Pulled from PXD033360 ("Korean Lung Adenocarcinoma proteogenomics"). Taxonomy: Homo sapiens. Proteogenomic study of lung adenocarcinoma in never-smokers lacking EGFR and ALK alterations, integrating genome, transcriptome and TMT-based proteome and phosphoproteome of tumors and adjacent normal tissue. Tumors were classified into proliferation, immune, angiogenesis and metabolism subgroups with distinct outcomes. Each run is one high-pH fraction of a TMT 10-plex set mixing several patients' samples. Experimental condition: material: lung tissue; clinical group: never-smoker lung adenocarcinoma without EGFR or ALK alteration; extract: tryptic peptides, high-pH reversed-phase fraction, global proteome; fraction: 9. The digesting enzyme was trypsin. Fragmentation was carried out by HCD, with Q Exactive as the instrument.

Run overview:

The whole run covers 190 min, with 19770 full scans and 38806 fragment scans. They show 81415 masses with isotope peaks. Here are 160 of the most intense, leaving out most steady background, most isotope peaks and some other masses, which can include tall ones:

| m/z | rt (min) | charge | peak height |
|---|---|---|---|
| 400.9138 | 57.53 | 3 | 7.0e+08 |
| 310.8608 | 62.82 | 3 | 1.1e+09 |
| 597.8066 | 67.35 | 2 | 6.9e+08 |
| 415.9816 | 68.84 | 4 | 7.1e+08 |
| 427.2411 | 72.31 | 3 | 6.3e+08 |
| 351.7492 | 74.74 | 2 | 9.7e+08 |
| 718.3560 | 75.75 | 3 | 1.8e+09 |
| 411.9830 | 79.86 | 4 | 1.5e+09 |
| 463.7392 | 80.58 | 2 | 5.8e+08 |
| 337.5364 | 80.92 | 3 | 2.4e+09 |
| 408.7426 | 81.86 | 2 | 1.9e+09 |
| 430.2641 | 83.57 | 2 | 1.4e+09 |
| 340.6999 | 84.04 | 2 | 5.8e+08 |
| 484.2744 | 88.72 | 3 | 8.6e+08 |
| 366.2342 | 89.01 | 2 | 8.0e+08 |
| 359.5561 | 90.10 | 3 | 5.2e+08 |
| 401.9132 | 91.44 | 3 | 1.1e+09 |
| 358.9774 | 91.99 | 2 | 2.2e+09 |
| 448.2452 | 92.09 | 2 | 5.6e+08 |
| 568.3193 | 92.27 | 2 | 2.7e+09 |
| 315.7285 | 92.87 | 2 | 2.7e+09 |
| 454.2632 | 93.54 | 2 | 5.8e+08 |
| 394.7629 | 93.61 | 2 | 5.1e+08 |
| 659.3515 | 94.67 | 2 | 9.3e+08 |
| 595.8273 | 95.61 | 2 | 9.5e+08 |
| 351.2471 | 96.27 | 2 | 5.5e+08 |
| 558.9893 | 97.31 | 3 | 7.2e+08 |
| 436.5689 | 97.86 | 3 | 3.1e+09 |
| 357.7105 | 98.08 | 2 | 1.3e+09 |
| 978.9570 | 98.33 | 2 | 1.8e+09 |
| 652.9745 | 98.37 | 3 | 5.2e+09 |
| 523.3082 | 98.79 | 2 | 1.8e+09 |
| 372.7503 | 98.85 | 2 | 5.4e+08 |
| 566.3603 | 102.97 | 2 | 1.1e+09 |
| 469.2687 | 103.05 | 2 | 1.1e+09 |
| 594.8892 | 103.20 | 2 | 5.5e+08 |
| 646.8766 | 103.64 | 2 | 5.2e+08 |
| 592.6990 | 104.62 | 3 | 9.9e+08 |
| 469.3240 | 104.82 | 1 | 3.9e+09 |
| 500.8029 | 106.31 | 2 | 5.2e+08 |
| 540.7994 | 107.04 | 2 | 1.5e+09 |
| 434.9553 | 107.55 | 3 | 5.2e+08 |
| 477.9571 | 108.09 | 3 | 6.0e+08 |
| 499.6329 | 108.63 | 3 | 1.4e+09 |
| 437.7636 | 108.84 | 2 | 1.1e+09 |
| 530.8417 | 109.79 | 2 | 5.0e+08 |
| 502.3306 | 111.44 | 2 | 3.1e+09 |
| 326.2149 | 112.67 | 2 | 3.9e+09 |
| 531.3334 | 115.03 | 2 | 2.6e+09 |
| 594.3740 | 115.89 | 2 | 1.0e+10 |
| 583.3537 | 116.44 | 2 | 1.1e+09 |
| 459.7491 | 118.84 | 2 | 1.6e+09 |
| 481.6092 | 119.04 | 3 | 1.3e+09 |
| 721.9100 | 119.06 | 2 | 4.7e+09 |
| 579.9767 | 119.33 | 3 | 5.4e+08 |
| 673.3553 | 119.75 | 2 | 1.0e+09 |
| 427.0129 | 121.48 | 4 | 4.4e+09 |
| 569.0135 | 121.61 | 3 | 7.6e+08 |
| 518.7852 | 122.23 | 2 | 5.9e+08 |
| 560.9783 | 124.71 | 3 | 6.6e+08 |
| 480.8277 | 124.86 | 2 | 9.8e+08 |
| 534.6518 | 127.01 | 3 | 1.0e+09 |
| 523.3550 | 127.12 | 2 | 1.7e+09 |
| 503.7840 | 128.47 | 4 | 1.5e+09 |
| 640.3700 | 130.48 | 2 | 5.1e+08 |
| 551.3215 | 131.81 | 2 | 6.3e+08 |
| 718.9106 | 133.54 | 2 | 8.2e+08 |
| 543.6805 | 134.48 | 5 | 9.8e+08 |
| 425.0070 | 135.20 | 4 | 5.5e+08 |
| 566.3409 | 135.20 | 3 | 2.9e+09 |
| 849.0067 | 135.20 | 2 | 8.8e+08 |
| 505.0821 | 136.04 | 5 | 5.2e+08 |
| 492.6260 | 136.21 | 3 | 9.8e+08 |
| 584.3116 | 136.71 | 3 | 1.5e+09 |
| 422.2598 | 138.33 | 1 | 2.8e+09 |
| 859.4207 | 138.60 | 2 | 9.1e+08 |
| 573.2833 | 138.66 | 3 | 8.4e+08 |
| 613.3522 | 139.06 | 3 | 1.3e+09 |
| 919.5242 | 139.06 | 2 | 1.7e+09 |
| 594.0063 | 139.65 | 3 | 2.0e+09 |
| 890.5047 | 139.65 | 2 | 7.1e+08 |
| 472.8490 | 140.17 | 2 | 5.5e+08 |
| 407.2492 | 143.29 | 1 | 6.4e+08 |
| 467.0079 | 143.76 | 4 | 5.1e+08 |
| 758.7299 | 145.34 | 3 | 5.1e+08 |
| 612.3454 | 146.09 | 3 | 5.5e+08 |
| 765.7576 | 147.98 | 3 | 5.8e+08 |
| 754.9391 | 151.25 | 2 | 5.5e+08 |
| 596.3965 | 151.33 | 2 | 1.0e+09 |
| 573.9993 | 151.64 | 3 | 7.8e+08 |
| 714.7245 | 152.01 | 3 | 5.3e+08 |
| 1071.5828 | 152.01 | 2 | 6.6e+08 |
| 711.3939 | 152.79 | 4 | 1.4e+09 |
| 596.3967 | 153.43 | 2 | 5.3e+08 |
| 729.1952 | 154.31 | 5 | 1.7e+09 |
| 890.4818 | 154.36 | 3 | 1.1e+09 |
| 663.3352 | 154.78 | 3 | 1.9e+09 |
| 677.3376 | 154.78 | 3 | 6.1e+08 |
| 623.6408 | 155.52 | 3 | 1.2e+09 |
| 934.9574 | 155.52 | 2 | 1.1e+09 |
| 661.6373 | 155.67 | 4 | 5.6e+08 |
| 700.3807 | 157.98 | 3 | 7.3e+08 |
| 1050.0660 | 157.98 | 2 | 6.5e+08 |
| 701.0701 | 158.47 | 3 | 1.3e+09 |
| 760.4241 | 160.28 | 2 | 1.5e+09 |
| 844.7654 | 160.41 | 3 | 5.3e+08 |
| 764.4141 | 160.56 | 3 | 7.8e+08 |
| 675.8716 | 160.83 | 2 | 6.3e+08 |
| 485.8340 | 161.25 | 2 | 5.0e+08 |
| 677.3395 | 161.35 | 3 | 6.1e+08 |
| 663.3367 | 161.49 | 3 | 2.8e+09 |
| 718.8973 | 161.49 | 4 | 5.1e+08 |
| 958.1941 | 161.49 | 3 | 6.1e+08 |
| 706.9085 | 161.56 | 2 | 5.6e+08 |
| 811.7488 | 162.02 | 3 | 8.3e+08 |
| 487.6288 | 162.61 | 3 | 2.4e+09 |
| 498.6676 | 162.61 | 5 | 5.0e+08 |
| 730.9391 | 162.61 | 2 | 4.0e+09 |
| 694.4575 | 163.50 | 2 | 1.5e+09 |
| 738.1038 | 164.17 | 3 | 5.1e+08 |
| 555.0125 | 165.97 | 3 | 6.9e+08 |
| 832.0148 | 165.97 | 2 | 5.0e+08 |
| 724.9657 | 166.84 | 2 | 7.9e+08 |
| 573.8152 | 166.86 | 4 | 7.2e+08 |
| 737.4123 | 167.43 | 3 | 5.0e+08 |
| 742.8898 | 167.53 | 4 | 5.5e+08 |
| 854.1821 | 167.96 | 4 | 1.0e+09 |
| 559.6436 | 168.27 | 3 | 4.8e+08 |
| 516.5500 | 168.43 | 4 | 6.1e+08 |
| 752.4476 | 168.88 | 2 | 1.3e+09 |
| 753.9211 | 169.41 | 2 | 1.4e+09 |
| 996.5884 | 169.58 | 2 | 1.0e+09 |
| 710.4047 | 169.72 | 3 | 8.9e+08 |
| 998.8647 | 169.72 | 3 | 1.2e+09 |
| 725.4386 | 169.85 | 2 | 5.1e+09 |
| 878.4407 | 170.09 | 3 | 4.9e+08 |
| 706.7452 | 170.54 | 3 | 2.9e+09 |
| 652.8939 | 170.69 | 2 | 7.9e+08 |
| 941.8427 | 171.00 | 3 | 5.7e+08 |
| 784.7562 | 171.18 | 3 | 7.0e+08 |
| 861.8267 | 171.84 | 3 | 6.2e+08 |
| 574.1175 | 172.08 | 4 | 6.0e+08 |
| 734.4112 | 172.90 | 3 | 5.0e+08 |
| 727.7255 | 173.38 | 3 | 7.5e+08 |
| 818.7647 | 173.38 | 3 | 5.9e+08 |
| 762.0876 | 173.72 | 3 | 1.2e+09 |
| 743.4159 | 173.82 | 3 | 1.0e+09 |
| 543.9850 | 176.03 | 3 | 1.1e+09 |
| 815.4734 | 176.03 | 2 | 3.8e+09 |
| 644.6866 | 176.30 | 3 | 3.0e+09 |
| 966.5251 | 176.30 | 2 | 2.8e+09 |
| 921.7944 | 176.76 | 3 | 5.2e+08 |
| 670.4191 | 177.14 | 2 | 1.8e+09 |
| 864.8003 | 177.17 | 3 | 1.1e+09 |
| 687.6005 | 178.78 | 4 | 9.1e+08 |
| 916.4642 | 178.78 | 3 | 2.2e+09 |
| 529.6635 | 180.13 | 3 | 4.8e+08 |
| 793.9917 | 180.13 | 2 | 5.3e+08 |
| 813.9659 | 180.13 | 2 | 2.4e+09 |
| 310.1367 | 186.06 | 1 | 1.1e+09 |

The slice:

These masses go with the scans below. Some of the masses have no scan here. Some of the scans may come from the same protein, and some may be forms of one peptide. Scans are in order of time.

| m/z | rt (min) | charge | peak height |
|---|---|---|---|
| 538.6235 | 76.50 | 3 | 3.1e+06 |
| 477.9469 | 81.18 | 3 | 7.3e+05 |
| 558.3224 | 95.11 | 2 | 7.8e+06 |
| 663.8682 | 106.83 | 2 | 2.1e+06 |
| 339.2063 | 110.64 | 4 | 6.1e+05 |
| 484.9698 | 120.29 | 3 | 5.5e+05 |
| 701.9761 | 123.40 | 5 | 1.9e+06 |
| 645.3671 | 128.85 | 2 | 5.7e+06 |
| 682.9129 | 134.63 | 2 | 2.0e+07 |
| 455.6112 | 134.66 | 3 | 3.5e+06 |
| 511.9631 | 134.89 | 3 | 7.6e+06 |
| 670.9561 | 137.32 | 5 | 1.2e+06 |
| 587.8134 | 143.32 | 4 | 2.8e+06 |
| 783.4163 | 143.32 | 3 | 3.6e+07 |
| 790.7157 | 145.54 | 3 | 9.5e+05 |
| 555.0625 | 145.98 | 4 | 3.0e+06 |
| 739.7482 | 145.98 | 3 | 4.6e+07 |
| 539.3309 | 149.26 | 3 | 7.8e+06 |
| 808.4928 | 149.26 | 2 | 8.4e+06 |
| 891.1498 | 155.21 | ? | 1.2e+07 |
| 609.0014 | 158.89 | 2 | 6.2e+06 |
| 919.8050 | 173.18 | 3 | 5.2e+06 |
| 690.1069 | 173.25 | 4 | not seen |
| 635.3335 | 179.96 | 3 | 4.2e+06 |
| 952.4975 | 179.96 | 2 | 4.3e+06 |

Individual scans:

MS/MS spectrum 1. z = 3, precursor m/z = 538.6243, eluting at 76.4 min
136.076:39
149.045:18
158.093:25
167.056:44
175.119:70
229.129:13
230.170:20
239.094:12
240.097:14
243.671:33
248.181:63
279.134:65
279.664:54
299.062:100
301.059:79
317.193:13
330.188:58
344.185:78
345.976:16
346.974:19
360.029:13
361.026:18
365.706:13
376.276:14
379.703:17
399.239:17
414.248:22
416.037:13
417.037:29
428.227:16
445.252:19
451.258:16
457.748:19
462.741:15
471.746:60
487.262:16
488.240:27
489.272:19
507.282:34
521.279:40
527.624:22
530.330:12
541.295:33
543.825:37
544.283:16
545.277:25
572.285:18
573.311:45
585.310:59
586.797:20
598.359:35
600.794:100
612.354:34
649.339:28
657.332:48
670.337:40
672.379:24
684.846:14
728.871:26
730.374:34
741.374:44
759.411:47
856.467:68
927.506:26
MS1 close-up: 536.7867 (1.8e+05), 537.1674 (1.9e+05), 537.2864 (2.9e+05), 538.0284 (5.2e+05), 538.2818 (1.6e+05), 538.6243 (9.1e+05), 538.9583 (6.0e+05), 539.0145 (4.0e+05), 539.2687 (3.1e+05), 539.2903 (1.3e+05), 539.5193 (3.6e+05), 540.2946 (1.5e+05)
Proposed peptides: {"[TMT6plex]-GRDEAPSVQQAAR": 0.99}
Protein: PML-RARA-regulated adapter molecule 1 (PRAM1, Q96QH2)
Assignments:
  175.12 y1+
  317.19 y3+
  445.25 y4+
  573.31 y5+
  672.38 y6+
  759.41 y7+
  856.47 y8+
  927.51 y9+
  279.66 b3++
  344.19 b4++
  379.70 b5++
  428.23 b6++
  471.75 b7++
  521.28 b8++
  585.31 b9++
  649.34 b10++
  158.09 y1-NH3+
  229.13 y2-NH3+
  541.30 b3-NH3+
  670.34 b4-NH3+
  741.37 b5-NH3+
  462.74 b7-H2O++
  530.33 a3+
  230.17 tag ion

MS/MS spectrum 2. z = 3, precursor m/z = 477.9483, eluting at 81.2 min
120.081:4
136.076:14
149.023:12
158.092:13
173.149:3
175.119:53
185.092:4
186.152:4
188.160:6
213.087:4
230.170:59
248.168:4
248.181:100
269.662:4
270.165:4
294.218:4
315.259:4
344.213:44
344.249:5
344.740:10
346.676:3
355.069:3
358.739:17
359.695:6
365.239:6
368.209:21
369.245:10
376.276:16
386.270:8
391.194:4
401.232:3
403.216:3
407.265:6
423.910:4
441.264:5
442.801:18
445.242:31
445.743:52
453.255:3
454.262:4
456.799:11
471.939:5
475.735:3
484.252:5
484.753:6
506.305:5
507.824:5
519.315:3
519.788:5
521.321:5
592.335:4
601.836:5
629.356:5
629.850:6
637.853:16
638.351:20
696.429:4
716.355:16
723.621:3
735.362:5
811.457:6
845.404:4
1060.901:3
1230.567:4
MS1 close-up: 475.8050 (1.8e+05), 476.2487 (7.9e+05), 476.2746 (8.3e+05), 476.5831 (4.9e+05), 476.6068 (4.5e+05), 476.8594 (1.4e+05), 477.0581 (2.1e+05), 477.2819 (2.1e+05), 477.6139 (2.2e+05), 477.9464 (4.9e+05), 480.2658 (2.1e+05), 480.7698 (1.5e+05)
Proposed peptides: {"[TMT6plex]-K[TMT6plex]EPVETDR": 0.55}
Protein: Transcription factor Maf (MAF, O75444), if the peptide is right
Assignments:
  175.12 y1+
  391.19 y3+
  716.36 y6+
  845.40 y7+
  294.22 b1++
  358.74 b2++
  407.27 b3++
  456.80 b4++
  521.32 b5++
  629.36 b7++
  158.09 y1-NH3+
  471.94 p-H2O+++
  230.17 tag ion

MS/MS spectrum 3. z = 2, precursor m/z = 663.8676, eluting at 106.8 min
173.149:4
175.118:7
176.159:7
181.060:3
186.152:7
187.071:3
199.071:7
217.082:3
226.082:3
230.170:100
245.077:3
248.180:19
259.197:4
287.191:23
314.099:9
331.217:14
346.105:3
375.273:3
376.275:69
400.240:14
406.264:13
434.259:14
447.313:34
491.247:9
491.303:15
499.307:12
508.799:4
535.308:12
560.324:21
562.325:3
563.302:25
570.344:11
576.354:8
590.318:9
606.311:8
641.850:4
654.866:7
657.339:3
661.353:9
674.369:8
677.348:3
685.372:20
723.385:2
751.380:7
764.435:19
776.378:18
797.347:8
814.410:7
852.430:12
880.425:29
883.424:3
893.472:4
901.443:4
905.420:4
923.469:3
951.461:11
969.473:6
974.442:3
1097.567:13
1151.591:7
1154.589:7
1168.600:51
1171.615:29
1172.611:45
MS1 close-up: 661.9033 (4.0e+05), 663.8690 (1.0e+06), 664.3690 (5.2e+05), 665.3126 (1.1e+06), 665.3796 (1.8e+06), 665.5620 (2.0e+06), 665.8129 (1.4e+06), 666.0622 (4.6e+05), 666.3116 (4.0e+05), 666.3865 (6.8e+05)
Proposed peptides: {"[TMT6plex]-GFETSEAK[TMT6plex]": 0.99}
Protein: Major vault protein (MVP, Q14764)
Assignments:
  376.28 y1+
  447.31 y2+
  576.35 y3+
  764.44 y5+
  893.47 y6+
  287.19 b1+
  434.26 b2+
  563.30 b3+
  751.38 b5+
  880.43 b6+
  951.46 b7+
  259.20 a1+
  406.26 a2+
  535.31 a3+
  723.39 a5+
  852.43 a6+
  923.47 a7+
  654.87 p-H2O++
  230.17 tag ion

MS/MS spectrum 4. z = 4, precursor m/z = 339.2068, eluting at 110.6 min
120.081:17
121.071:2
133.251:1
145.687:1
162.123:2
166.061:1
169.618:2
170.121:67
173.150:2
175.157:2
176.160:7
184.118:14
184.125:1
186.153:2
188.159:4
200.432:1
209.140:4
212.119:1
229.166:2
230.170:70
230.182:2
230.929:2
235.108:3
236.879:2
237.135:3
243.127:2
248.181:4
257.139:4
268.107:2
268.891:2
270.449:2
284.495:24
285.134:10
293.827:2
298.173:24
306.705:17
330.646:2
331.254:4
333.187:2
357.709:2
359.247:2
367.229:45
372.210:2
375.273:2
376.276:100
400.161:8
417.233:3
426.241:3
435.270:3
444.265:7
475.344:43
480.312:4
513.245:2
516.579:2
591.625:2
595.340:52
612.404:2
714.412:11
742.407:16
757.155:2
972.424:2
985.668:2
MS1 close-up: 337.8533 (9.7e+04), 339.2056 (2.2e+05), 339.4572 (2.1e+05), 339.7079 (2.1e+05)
Proposed peptides: {"[TMT6plex]-HLDFHVK[TMT6plex]": 0.99}
Protein: cAMP-dependent protein kinase catalytic subunit PRKX (PRKX, P51817) (or a close relative)
Assignments:
  376.28 y1+
  475.34 y2+
  612.40 y3+
  306.71 y3++
  367.23 b1+
  184.12 b1++
  480.31 b2+
  595.34 b3+
  298.17 b3++
  742.41 b4+
  293.83 b5+++
  359.25 y1-NH3+
  714.41 a4+
  209.14 int. HV-CO
  237.14 int. HV
  257.14 int. FH-CO
  285.13 int. FH
  400.16 int. DFH
  513.25 int. LDFH
  120.08 imm. F
  230.17 tag ion

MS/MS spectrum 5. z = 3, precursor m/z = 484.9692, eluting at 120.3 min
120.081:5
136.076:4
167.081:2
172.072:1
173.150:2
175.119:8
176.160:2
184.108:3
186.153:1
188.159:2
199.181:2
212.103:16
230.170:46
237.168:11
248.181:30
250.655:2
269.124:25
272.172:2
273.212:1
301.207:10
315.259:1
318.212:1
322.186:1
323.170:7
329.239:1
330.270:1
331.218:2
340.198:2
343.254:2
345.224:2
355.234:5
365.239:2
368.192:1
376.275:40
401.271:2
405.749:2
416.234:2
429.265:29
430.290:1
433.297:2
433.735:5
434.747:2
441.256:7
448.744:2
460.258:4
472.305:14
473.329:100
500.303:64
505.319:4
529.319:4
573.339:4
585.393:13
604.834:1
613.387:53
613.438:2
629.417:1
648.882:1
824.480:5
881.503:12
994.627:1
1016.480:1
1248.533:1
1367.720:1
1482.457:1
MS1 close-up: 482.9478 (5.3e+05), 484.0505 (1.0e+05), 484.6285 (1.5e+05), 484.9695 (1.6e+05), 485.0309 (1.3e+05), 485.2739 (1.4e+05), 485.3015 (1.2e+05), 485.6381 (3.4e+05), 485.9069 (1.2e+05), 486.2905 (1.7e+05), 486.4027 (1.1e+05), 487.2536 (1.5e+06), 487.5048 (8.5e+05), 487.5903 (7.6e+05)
Proposed peptides: {"[TMT6plex]-AQALPNGVPK[TMT6plex]": 0.99}
Protein: (E3-independent) E2 ubiquitin-conjugating enzyme (UBE2O, Q9C0C9)
Assignments:
  376.28 y1+
  473.33 y2+
  237.17 y2++
  629.42 y4+
  301.21 b1+
  429.27 b2+
  500.30 b3+
  613.39 b4+
  824.48 b6+
  881.50 b7+
  273.21 a1+
  401.27 a2+
  472.31 a3+
  585.39 a4+
  172.07 int. NG
  184.11 int. PN-CO
  212.10 int. PN
  269.12 int. PNG
  368.19 int. PNGV
  230.17 tag ion

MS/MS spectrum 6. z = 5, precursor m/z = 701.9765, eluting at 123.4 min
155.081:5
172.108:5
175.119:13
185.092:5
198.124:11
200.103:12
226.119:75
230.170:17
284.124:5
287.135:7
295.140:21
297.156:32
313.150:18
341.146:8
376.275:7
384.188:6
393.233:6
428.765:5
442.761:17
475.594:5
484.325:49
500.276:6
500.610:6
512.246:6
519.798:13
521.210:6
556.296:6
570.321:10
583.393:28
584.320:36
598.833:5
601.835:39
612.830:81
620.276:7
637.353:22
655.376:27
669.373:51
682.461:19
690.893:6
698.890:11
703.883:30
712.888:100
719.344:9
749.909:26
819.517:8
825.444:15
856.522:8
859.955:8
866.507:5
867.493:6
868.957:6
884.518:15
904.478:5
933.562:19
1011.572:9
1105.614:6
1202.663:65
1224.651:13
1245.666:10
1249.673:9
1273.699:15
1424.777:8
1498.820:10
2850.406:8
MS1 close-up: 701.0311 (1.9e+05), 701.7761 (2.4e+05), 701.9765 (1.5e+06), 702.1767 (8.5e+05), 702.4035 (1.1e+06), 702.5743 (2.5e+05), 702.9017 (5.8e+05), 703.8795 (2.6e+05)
Proposed peptides: {"[TMT6plex]-RVASGPSPGEGISPQSAQAPQAPGDNHVVPVLR as its M+1 isotope": 0.98}
Protein: Major vault protein (MVP, Q14764)
Assignments:
  175.12 y1+
  484.33 y4+
  583.39 y5+
  682.46 y6+
  819.52 y7+
  933.56 y8+
  1105.61 y10+
  1202.66 y11+
  601.84 y11++
  1273.70 y12+
  637.35 y12++
  1498.82 y14+
  749.91 y14++
  500.28 y14+++
  884.52 b7+
  442.76 b7++
  519.80 b9++
  584.32 b10++
  1224.65 b11+
  612.83 b11++
  669.37 b12++
  1424.78 b13+
  712.89 b13++
  825.44 b15++
  868.96 b16++
  904.48 b17++
  866.51 b7-H2O+
  867.49 b7-NH3+
  703.88 b13-H2O++
  859.96 b16-H2O++
  856.52 a7+
  155.08 int. GP
  172.11 int. AQ-CO
  185.09 int. PS
  198.12 int. PQ-CO
  200.10 int. AQ
  226.12 int. PQ
  284.12 int. PGE
  287.14 int. QSA
  295.14 int. SPQ-H2O
  297.16 int. QAP
  313.15 int. SPQ
  341.15 int. PGEG
  384.19 int. PQSA
  512.25 int. PQSAQ
  521.21 int. PGDNH
  620.28 int. PGDNHV
  230.17 tag ion
  500.61 y14+++ isotope

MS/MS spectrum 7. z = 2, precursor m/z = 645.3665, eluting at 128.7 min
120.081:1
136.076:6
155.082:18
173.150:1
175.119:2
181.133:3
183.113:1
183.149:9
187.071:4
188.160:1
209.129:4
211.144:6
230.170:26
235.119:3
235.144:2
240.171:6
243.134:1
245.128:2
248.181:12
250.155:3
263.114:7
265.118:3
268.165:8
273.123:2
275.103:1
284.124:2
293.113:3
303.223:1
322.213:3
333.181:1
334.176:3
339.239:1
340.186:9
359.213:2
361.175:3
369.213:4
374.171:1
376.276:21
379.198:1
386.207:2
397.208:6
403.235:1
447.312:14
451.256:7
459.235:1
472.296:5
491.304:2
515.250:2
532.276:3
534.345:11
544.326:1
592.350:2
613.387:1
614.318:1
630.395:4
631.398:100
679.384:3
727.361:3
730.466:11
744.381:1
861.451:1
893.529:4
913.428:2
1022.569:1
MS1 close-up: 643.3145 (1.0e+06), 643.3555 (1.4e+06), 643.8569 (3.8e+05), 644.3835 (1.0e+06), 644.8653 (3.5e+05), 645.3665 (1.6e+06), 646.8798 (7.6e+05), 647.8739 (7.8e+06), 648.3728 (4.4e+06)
Proposed peptides: {"GPLEYVPSAK[TMT6plex]": 0.99}
Protein: Major vault protein (MVP, Q14764)
Assignments:
  376.28 y1+
  447.31 y2+
  534.35 y3+
  631.40 y4+
  730.47 y5+
  893.53 y6+
  1022.57 y7+
  155.08 b2+
  268.17 b3+
  397.21 b4+
  613.39 y4-H2O+
  250.16 b3-H2O+
  379.20 b4-H2O+
  240.17 a3+
  369.21 a4+
  183.15 int. PL-CO
  211.14 int. PL
  243.13 int. LE
  265.12 int. EY-CO
  275.10 int. EY-H2O
  293.11 int. EY
  340.19 int. PLE
  136.08 imm. Y
  230.17 tag ion

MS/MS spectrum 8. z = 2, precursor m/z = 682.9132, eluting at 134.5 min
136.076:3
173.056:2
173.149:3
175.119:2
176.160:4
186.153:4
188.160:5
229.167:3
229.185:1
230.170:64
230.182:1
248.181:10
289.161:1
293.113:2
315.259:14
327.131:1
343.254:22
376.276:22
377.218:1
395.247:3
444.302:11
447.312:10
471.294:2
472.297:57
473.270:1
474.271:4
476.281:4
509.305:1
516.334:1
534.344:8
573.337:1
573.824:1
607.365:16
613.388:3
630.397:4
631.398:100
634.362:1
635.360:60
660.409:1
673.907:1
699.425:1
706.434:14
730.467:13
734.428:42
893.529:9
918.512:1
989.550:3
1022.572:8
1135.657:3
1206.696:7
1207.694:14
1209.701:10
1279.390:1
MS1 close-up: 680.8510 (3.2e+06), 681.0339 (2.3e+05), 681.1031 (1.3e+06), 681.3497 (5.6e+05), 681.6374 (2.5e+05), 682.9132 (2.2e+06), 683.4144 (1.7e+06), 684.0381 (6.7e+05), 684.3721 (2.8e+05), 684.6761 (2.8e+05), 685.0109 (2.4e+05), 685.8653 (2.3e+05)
Against scan 7, this peptide measures about 75.09 Da heavier. The peaks in common include scan 7's y1+, y2+, y3+, y4+, y5+, y6+ and y7+. Shifted by that mass: scan 7's b3+ to 343.25 (b1+ here), b4+ to 472.30 (b2+ here).
Proposed peptides: {"[TMT6plex]-LEYVPSAK[TMT6plex]": 0.99}
Protein: Major vault protein (MVP, Q14764)
Assignments:
  376.28 y1+
  447.31 y2+
  534.34 y3+
  631.40 y4+
  730.47 y5+
  893.53 y6+
  1022.57 y7+
  343.25 b1+
  472.30 b2+
  635.36 b3+
  734.43 b4+
  918.51 b6+
  989.55 b7+
  516.33 y3-H2O+
  613.39 y4-H2O+
  315.26 a1+
  444.30 a2+
  607.37 a3+
  706.43 a4+
  673.91 p-H2O++
  293.11 int. EY
  136.08 imm. Y
  230.17 tag ion

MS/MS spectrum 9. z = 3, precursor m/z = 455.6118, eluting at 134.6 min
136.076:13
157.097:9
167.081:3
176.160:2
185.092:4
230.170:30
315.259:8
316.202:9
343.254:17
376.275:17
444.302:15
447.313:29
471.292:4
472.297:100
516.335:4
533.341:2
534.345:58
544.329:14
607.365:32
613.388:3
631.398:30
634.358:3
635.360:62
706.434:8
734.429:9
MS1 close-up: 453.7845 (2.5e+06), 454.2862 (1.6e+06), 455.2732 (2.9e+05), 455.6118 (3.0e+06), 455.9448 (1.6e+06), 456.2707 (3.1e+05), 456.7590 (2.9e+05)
Same neutral mass as scan 8, in a different charge state and at about the same time. Shared peaks include scan 8's b1+, b2+, b3+, b4+, y1+, y2+, y3+ and y4+.
Proposed peptides: {"[TMT6plex]-LEYVPSAK[TMT6plex]": 0.99}
Protein: Major vault protein (MVP, Q14764)
Assignments:
  376.28 y1+
  447.31 y2+
  534.35 y3+
  631.40 y4+
  316.20 y4++
  343.25 b1+
  472.30 b2+
  635.36 b3+
  734.43 b4+
  516.34 y3-H2O+
  613.39 y4-H2O+
  315.26 a1+
  444.30 a2+
  607.37 a3+
  706.43 a4+
  157.10 int. PS-CO
  167.08 int. PS-H2O
  185.09 int. PS
  136.08 imm. Y
  230.17 tag ion

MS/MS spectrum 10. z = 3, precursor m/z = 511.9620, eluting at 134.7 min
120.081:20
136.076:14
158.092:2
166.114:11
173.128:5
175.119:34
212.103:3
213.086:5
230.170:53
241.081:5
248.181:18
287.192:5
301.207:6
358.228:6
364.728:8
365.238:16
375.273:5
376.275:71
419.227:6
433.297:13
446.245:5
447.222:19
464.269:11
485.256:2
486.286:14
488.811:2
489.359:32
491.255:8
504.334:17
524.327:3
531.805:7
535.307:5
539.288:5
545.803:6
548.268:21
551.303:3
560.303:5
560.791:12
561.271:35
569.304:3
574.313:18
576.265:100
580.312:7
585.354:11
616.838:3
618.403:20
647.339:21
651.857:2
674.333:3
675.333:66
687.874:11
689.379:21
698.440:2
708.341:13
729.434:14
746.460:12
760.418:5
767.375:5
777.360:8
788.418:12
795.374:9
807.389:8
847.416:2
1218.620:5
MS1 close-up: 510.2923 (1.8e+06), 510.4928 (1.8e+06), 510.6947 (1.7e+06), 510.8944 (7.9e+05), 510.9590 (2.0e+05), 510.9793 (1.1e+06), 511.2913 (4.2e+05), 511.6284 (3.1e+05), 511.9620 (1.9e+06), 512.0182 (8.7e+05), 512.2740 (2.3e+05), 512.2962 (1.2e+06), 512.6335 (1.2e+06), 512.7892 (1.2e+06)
Proposed peptides: {"[TMT6plex]-GC[Carbamidomethyl]EVIQEIK[TMT6plex]": 0.99}
Protein: RNA-binding protein RO60 (RO60, P10155)
Assignments:
  376.28 y1+
  489.36 y2+
  618.40 y3+
  746.46 y4+
  287.19 b1+
  447.22 b2+
  576.27 b3+
  675.33 b4+
  788.42 b5+
  729.43 y4-NH3+
  364.73 y4-H2O++
  419.23 a2+
  548.27 a3+
  647.34 a4+
  760.42 a5+
  230.17 tag ion

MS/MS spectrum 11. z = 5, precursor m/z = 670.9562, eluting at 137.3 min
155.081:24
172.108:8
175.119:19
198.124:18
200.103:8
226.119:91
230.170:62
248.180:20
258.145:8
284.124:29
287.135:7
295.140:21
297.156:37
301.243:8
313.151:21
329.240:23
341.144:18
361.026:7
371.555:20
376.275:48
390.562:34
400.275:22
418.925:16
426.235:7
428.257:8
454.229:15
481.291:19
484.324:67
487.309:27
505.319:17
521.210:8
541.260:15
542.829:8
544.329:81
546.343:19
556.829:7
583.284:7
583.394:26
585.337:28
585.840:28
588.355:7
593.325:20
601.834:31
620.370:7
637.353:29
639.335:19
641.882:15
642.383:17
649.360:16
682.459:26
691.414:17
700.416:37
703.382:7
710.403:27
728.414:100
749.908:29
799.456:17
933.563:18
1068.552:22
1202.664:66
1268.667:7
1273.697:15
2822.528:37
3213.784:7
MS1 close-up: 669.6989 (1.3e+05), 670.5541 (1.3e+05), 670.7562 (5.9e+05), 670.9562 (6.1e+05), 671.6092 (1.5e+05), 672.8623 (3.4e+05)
Proposed peptides: {"[TMT6plex]-VASGPSPGEGISPQSAQAPQAPGDNHVVPVLR as its M+2 isotope": 0.90}
Protein: Major vault protein (MVP, Q14764)
Assignments:
  175.12 y1+
  484.32 y4+
  583.39 y5+
  682.46 y6+
  933.56 y8+
  1202.66 y11+
  601.83 y11++
  1273.70 y12+
  637.35 y12++
  749.91 y14++
  329.24 b1+
  400.28 b2+
  487.31 b3+
  544.33 b4+
  728.41 b6+
  1068.55 b10+
  1268.67 b12+
  593.33 y11-NH3++
  710.40 b6-H2O+
  301.24 a1+
  700.42 a6+
  155.08 int. GP
  172.11 int. AQ-CO
  198.12 int. PQ-CO
  200.10 int. AQ
  226.12 int. PQ
  258.15 int. GIS
  284.12 int. PGE
  287.14 int. QSA
  295.14 int. SPQ-H2O
  297.16 int. QAP
  313.15 int. SPQ
  341.14 int. PGEG
  426.24 int. ISPQ
  454.23 int. PGEGI
  521.21 int. PGDNH
  541.26 int. PGEGIS
  583.28 int. PQSAQA
  230.17 tag ion

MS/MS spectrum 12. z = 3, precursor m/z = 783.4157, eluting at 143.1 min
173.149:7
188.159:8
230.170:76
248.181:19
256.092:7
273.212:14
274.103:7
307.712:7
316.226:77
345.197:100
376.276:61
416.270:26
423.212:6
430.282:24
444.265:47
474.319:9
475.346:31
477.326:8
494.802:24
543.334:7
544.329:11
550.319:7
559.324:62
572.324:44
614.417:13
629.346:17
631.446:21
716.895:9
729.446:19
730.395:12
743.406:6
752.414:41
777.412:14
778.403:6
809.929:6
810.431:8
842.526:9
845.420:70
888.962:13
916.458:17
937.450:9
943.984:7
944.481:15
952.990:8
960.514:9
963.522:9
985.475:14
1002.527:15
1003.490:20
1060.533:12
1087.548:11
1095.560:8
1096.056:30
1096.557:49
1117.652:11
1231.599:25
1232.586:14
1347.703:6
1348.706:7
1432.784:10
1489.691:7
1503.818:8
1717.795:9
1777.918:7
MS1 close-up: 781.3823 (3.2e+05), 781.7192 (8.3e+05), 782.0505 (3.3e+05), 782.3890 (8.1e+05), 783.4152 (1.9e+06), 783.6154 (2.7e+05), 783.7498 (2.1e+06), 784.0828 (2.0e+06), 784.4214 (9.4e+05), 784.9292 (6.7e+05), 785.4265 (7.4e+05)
Proposed peptides: {"[TMT6plex]-DVQGTDASLDEELDRVK[TMT6plex]": 0.99}
Protein: Stomatin-like protein 2, mitochondrial (STOML2, Q9UJZ1)
Assignments:
  376.28 y1+
  475.35 y2+
  631.45 y3+
  316.23 y3++
  430.28 y5++
  494.80 y6++
  559.32 y7++
  1432.78 y10+
  716.90 y10++
  1503.82 y11+
  752.41 y11++
  809.93 y12++
  888.96 y14++
  952.99 y15++
  1002.53 y16++
  345.20 b1+
  444.27 b2+
  572.32 b3+
  629.35 b4+
  730.40 b5+
  845.42 b6+
  916.46 b7+
  1003.49 b8+
  1231.60 b10+
  1489.69 b12+
  1717.80 b14+
  937.45 b15++
  614.42 y3-NH3+
  307.71 y3-NH3++
  729.45 y4-NH3+
  842.53 y5-NH3+
  550.32 y7-H2O++
  743.41 y11-H2O++
  943.98 y15-H2O++
  944.48 y15-NH3++
  985.48 b8-H2O+
  416.27 a2+
  544.33 a3+
  777.41 p-H2O+++
  256.09 int. GTD-H2O
  274.10 int. GTD
  230.17 tag ion
  810.43 y12++ isotope

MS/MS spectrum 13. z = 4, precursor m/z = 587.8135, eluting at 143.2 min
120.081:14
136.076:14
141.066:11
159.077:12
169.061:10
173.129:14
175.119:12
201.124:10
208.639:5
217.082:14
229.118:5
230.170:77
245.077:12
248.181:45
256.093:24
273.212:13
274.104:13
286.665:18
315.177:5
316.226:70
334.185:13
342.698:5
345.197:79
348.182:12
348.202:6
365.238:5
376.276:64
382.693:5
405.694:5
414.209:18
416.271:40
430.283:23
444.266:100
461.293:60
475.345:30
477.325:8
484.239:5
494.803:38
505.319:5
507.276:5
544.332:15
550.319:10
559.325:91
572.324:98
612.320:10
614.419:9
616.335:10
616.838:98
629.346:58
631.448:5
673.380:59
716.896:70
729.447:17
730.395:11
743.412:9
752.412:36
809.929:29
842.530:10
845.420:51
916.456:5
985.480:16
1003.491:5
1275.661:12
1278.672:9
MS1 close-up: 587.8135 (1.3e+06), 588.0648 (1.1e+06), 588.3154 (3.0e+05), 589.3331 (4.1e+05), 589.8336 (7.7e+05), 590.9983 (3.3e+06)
The same neutral mass as scan 12, at another charge and at about the same time. Recurring here: that scan's y3+, y3++, y5++, y6++, y7++, y10++, y11++ and y12++.
Proposed peptides: {"[TMT6plex]-DVQGTDASLDEELDRVK[TMT6plex]": 0.99}
Protein: Stomatin-like protein 2, mitochondrial (STOML2, Q9UJZ1)
Assignments:
  376.28 y1+
  475.35 y2+
  631.45 y3+
  316.23 y3++
  430.28 y5++
  494.80 y6++
  559.33 y7++
  616.84 y8++
  673.38 y9++
  716.90 y10++
  752.41 y11++
  809.93 y12++
  345.20 b1+
  444.27 b2+
  572.32 b3+
  629.35 b4+
  730.40 b5+
  845.42 b6+
  916.46 b7+
  1003.49 b8+
  614.42 y3-NH3+
  729.45 y4-NH3+
  842.53 y5-NH3+
  550.32 y7-H2O++
  743.41 y11-H2O++
  612.32 b4-NH3+
  985.48 b8-H2O+
  416.27 a2+
  544.33 a3+
  141.07 int. GT-H2O
  159.08 int. GT
  173.13 int. SL-CO
  201.12 int. SL
  217.08 int. TD
  229.12 int. LD
  245.08 int. DE
  256.09 int. GTD-H2O
  274.10 int. GTD
  230.17 tag ion

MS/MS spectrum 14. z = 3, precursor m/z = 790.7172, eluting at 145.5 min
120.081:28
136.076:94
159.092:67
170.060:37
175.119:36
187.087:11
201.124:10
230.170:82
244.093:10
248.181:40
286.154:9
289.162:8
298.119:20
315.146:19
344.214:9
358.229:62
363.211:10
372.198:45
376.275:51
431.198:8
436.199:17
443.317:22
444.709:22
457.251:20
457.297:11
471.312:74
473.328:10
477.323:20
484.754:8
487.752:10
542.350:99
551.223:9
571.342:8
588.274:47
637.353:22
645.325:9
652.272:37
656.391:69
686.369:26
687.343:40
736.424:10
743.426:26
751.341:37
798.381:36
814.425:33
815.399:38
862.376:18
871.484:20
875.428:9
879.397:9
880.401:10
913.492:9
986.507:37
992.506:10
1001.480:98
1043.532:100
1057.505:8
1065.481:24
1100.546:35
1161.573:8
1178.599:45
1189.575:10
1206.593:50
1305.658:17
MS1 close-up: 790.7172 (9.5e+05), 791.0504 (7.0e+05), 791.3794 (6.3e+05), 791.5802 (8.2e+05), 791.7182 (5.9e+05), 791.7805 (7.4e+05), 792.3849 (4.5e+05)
Proposed peptides: {"[TMT6plex]-QIANSQDGYVWQVTDM[Oxidation]NR": 0.99}
Protein: RNA-binding protein RO60 (RO60, P10155)
Assignments:
  175.12 y1+
  289.16 y2+
  436.20 y3+
  551.22 y4+
  652.27 y5+
  751.34 y6+
  879.40 y7+
  1065.48 y8+
  358.23 b1+
  471.31 b2+
  542.35 b3+
  656.39 b4+
  743.43 b5+
  871.48 b6+
  986.51 b7+
  1043.53 b8+
  1206.59 b9+
  1305.66 b10+
  372.20 y3-CH4SO+
  588.27 y5-CH4SO+
  687.34 y6-CH4SO+
  815.40 y7-CH4SO+
  862.38 y7-NH3+
  431.20 y7-H2O++
  1001.48 y8-CH4SO+
  1100.55 y9-CH4SO+
  1189.58 b9-NH3+
  443.32 a2+
  1178.60 a9+
  201.12 int. VT
  244.09 int. QD
  286.15 int. VW
  315.15 int. WQ
  136.08 imm. Y
  159.09 imm. W
  230.17 tag ion
  880.40 y7+ isotope

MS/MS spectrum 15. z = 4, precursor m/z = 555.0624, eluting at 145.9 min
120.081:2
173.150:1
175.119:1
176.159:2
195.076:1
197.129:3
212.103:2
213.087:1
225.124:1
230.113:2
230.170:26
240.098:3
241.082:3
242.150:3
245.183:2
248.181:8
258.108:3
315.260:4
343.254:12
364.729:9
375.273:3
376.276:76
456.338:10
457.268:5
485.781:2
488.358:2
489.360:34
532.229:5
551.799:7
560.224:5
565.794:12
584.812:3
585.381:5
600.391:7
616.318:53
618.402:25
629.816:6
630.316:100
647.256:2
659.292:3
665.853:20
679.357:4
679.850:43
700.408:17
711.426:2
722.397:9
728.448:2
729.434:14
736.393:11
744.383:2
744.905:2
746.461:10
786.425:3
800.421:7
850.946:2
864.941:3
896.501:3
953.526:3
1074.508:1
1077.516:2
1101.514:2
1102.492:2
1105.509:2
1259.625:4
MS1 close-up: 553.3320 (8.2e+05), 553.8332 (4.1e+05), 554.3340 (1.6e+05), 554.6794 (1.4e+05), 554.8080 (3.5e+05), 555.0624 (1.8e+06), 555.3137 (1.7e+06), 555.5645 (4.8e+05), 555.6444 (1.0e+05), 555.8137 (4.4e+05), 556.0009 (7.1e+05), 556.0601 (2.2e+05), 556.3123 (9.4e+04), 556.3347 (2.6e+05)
Against scan 10, this peptide measures about 683.36 Da heavier. Recurring here: scan 10's y1+, y2+, y3+ and y4+. Moved by the same mass: that scan's b3+ to 1259.63 (b9+ here).
Proposed peptides: {"[TMT6plex]-LIEDGRGC[Carbamidomethyl]EVIQEIK[TMT6plex]": 0.99}
Protein: RNA-binding protein RO60 (RO60, P10155)
Assignments:
  376.28 y1+
  489.36 y2+
  245.18 y2++
  618.40 y3+
  746.46 y4+
  343.25 b1+
  456.34 b2+
  585.38 b3+
  700.41 b4+
  457.27 b6++
  485.78 b7++
  565.79 b8++
  1259.63 b9+
  630.32 b9++
  679.85 b10++
  736.39 b11++
  800.42 b12++
  864.94 b13++
  600.39 y3-H2O+
  728.45 y4-H2O+
  729.43 y4-NH3+
  364.73 y4-H2O++
  722.40 y10-NH3++
  896.50 b6-NH3+
  953.53 b7-NH3+
  315.26 a1+
  230.11 int. QE-CO
  240.10 int. QE-H2O
  242.15 int. IQ
  258.11 int. QE
  230.17 tag ion

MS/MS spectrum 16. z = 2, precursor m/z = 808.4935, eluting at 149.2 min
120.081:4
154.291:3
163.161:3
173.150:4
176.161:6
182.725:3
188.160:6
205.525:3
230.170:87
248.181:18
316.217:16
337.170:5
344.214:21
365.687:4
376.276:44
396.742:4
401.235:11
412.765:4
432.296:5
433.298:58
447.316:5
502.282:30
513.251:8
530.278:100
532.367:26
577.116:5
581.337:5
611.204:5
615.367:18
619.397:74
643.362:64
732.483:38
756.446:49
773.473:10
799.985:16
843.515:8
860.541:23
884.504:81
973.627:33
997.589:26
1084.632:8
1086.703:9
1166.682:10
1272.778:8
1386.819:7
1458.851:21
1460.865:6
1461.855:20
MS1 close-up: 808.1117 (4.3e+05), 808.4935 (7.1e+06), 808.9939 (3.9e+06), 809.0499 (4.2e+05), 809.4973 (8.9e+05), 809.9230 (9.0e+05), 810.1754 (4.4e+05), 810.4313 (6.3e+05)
Proposed peptides: {"[TMT6plex]-NGEILQISVGK[TMT6plex]": 0.99}
Protein: Thioredoxin-related transmembrane protein 4 (TMX4, Q9H1E5)
Assignments:
  376.28 y1+
  433.30 y2+
  532.37 y3+
  619.40 y4+
  732.48 y5+
  860.54 y6+
  973.63 y7+
  1086.70 y8+
  1272.78 y10+
  344.21 b1+
  401.24 b2+
  530.28 b3+
  643.36 b4+
  756.45 b5+
  884.50 b6+
  997.59 b7+
  843.52 y6-NH3+
  513.25 b3-NH3+
  316.22 a1+
  502.28 a3+
  615.37 a4+
  799.99 p-NH3++
  230.17 tag ion

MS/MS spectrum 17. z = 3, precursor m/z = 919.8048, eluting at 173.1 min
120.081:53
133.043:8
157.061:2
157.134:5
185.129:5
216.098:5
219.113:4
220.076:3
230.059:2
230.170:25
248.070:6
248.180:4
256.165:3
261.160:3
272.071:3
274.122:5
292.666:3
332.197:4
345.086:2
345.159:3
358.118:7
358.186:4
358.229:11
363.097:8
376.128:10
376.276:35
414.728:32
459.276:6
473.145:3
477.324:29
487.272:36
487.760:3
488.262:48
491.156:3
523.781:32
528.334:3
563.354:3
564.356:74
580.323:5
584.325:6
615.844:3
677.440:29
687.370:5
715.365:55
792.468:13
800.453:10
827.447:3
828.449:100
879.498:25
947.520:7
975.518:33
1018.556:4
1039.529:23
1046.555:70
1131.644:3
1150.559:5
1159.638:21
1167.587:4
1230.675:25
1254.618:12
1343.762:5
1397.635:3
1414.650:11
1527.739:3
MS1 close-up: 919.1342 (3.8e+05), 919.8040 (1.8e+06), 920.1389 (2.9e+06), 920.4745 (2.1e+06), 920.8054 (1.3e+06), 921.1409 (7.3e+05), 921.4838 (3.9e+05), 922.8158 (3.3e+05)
Proposed peptides: {"[TMT6plex]-QEPMLFALAIC[Carbamidomethyl]SQC[Carbamidomethyl]SDISTK[TMT6plex]": 0.99}
Protein: RNA-binding protein RO60 (RO60, P10155)
Assignments:
  376.28 y1+
  477.32 y2+
  564.36 y3+
  677.44 y4+
  792.47 y5+
  879.50 y6+
  1039.53 y7+
  1167.59 y8+
  1254.62 y9+
  1414.65 y10+
  1527.74 y11+
  358.23 b1+
  487.27 b2+
  584.33 b3+
  715.37 b4+
  828.45 b5+
  975.52 b6+
  1046.56 b7+
  1159.64 b8+
  1230.68 b9+
  1343.76 b10+
  1150.56 y8-NH3+
  1397.64 y10-NH3+
  459.28 a2+
  687.37 a4+
  800.45 a5+
  947.52 a6+
  1018.56 a7+
  1131.64 a8+
  157.13 int. AL-CO
  185.13 int. AL
  216.10 int. SQ
  219.11 int. FA
  220.08 int. C[Carbamidomethyl]S-CO
  230.06 int. C[Carbamidomethyl]S-H2O
  248.07 int. C[Carbamidomethyl]S
  256.17 int. ALA
  261.16 int. LF
  274.12 int. IC[Carbamidomethyl]
  332.20 int. LFA
  345.09 int. C[Carbamidomethyl]SD-H2O
  345.16 int. AIC[Carbamidomethyl]
  358.12 int. C[Carbamidomethyl]SQ-H2O
  363.10 int. C[Carbamidomethyl]SD
  376.13 int. C[Carbamidomethyl]SQ
  491.16 int. QC[Carbamidomethyl]SD
  120.08 imm. F
  133.04 imm. C(cam)
  230.17 tag ion

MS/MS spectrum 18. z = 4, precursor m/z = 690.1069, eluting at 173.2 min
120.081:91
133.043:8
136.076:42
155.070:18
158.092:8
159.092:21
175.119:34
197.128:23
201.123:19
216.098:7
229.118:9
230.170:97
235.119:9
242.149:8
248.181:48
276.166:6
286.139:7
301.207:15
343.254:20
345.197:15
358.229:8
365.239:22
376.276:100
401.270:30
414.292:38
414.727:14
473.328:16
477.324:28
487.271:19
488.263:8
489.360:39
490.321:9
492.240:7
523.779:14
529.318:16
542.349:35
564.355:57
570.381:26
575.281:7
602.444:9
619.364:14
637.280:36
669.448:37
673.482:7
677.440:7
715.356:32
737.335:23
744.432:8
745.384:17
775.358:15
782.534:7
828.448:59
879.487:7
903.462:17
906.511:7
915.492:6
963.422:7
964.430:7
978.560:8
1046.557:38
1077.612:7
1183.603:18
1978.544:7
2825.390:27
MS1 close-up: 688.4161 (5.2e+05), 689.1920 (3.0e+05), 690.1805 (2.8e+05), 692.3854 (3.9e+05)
Same neutral mass as scan 17, in a different charge state and at about the same time. Shared peaks include that scan's b1+, b2+, b5+, b7+, y1+, y2+, y3+ and y4+.
Proposed peptides: {"[TMT6plex]-QEPMLFALAIC[Carbamidomethyl]SQC[Carbamidomethyl]SDISTK[TMT6plex]": 0.99}
Protein: RNA-binding protein RO60 (RO60, P10155)
Assignments:
  376.28 y1+
  477.32 y2+
  564.36 y3+
  677.44 y4+
  358.23 b1+
  487.27 b2+
  828.45 b5+
  1046.56 b7+
  120.08 imm. F
  133.04 imm. C(cam)
  230.17 tag ion

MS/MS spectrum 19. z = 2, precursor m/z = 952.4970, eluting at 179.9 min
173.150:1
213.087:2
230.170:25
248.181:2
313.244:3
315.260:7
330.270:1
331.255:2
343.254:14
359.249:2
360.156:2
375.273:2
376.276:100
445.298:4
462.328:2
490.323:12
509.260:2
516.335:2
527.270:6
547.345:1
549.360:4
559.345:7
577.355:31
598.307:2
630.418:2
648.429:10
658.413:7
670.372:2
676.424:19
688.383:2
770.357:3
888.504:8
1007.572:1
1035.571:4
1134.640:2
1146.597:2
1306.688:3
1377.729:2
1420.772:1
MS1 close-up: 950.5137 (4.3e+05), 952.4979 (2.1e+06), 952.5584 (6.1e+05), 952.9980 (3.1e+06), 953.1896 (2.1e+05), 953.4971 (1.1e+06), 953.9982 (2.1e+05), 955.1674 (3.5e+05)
Proposed peptides: {"[TMT6plex]-LFSVPDFVGDAC[Trioxidation]K[TMT6plex]": 0.90}
Protein: Major vault protein (MVP, Q14764)
Assignments:
  376.28 y1+
  527.27 y2+
  598.31 y3+
  770.36 y5+
  343.25 b1+
  490.32 b2+
  577.36 b3+
  676.42 b4+
  888.50 b6+
  1035.57 b7+
  1134.64 b8+
  1306.69 b10+
  1377.73 b11+
  359.25 y1-NH3+
  509.26 y2-H2O+
  559.35 b3-H2O+
  658.41 b4-H2O+
  315.26 a1+
  462.33 a2+
  549.36 a3+
  648.43 a4+
  1007.57 a7+
  213.09 int. PD
  360.16 int. PDF
  230.17 tag ion

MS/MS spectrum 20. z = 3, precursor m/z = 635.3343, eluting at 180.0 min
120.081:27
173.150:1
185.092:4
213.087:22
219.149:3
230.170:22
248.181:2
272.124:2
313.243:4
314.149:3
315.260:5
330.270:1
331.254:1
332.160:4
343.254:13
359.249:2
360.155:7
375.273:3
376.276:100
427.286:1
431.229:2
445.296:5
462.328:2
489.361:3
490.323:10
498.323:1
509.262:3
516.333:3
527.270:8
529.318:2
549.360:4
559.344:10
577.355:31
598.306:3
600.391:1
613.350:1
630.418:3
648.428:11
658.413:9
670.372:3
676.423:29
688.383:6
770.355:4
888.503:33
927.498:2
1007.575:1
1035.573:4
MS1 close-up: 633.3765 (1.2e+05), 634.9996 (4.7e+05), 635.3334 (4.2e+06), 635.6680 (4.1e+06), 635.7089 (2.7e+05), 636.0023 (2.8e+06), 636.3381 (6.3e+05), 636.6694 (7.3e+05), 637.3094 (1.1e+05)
Same neutral mass as scan 19, in a different charge state and at about the same time. The peaks in common include that scan's b3+, b4+, b6+, b7+, y1+, y2+, y3+ and y5+.
Proposed peptides: {"[TMT6plex]-LFSVPDFVGDAC[Trioxidation]K[TMT6plex]": 0.90}
Protein: Major vault protein (MVP, Q14764)
Assignments:
  376.28 y1+
  527.27 y2+
  598.31 y3+
  770.36 y5+
  343.25 b1+
  490.32 b2+
  577.36 b3+
  676.42 b4+
  888.50 b6+
  1035.57 b7+
  359.25 y1-NH3+
  509.26 y2-H2O+
  559.34 b3-H2O+
  658.41 b4-H2O+
  315.26 a1+
  462.33 a2+
  549.36 a3+
  648.43 a4+
  1007.58 a7+
  185.09 int. PD-CO
  213.09 int. PD
  272.12 int. VGD
  360.16 int. PDF
  431.23 int. FSVP
  120.08 imm. F
  230.17 tag ion

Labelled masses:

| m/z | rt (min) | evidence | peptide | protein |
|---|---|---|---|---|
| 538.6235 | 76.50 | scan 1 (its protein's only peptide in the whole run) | [TMT6plex]-GRDEAPSVQQAAR | PRAM1 (rests on one peptide) |
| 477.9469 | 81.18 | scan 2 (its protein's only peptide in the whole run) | [TMT6plex]-K[TMT6plex]EPVETDR (uncertain) | MAF, if the peptide is right (rests on one peptide) |
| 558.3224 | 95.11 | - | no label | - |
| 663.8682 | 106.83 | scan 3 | [TMT6plex]-GFETSEAK[TMT6plex] | MVP |
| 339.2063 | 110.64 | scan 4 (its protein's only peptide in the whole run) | [TMT6plex]-HLDFHVK[TMT6plex] | PRKX (or a close relative) (rests on one peptide) |
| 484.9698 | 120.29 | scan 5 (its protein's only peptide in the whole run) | [TMT6plex]-AQALPNGVPK[TMT6plex] | UBE2O (rests on one peptide) |
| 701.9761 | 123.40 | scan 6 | [TMT6plex]-RVASGPSPGEGISPQSAQAPQAPGDNHVVPVLR as its M+1 isotope | MVP |
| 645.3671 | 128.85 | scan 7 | GPLEYVPSAK[TMT6plex] | MVP |
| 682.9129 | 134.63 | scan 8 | [TMT6plex]-LEYVPSAK[TMT6plex] | MVP |
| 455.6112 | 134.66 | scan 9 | [TMT6plex]-LEYVPSAK[TMT6plex] | MVP |
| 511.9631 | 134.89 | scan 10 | [TMT6plex]-GC[Carbamidomethyl]EVIQEIK[TMT6plex] | RO60 |
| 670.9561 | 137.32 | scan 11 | [TMT6plex]-VASGPSPGEGISPQSAQAPQAPGDNHVVPVLR as its M+2 isotope | MVP |
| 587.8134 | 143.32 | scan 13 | [TMT6plex]-DVQGTDASLDEELDRVK[TMT6plex] | STOML2 |
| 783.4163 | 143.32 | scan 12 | [TMT6plex]-DVQGTDASLDEELDRVK[TMT6plex] | STOML2 |
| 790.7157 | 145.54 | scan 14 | [TMT6plex]-QIANSQDGYVWQVTDM[Oxidation]NR | RO60 |
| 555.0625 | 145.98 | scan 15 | [TMT6plex]-LIEDGRGC[Carbamidomethyl]EVIQEIK[TMT6plex] | RO60 |
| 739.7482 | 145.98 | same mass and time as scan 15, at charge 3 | [TMT6plex]-LIEDGRGC[Carbamidomethyl]EVIQEIK[TMT6plex] | RO60 |
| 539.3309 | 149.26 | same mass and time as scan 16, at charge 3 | [TMT6plex]-NGEILQISVGK[TMT6plex] | TMX4 |
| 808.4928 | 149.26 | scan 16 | [TMT6plex]-NGEILQISVGK[TMT6plex] | TMX4 |
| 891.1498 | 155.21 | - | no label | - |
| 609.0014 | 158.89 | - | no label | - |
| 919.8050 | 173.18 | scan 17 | [TMT6plex]-QEPMLFALAIC[Carbamidomethyl]SQC[Carbamidomethyl]SDISTK[TMT6plex] | RO60 |
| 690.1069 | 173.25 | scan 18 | [TMT6plex]-QEPMLFALAIC[Carbamidomethyl]SQC[Carbamidomethyl]SDISTK[TMT6plex] | RO60 |
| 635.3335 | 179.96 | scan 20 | [TMT6plex]-LFSVPDFVGDAC[Trioxidation]K[TMT6plex] | MVP |
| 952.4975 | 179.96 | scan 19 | [TMT6plex]-LFSVPDFVGDAC[Trioxidation]K[TMT6plex] | MVP |

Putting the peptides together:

- Scans 3, 6, 7, 8, 9, 11, 19 and 20: 6 peptides of Major vault protein (MVP, Q14764). These scans cover residues 361-370, 561-573, 605-612 and 861-893 of its 893 residues.
- Scans 10, 14, 15, 17 and 18: 4 peptides of RNA-binding protein RO60 (RO60, P10155). These scans cover residues 15-32, 64-78 and 89-108 of its 538 residues.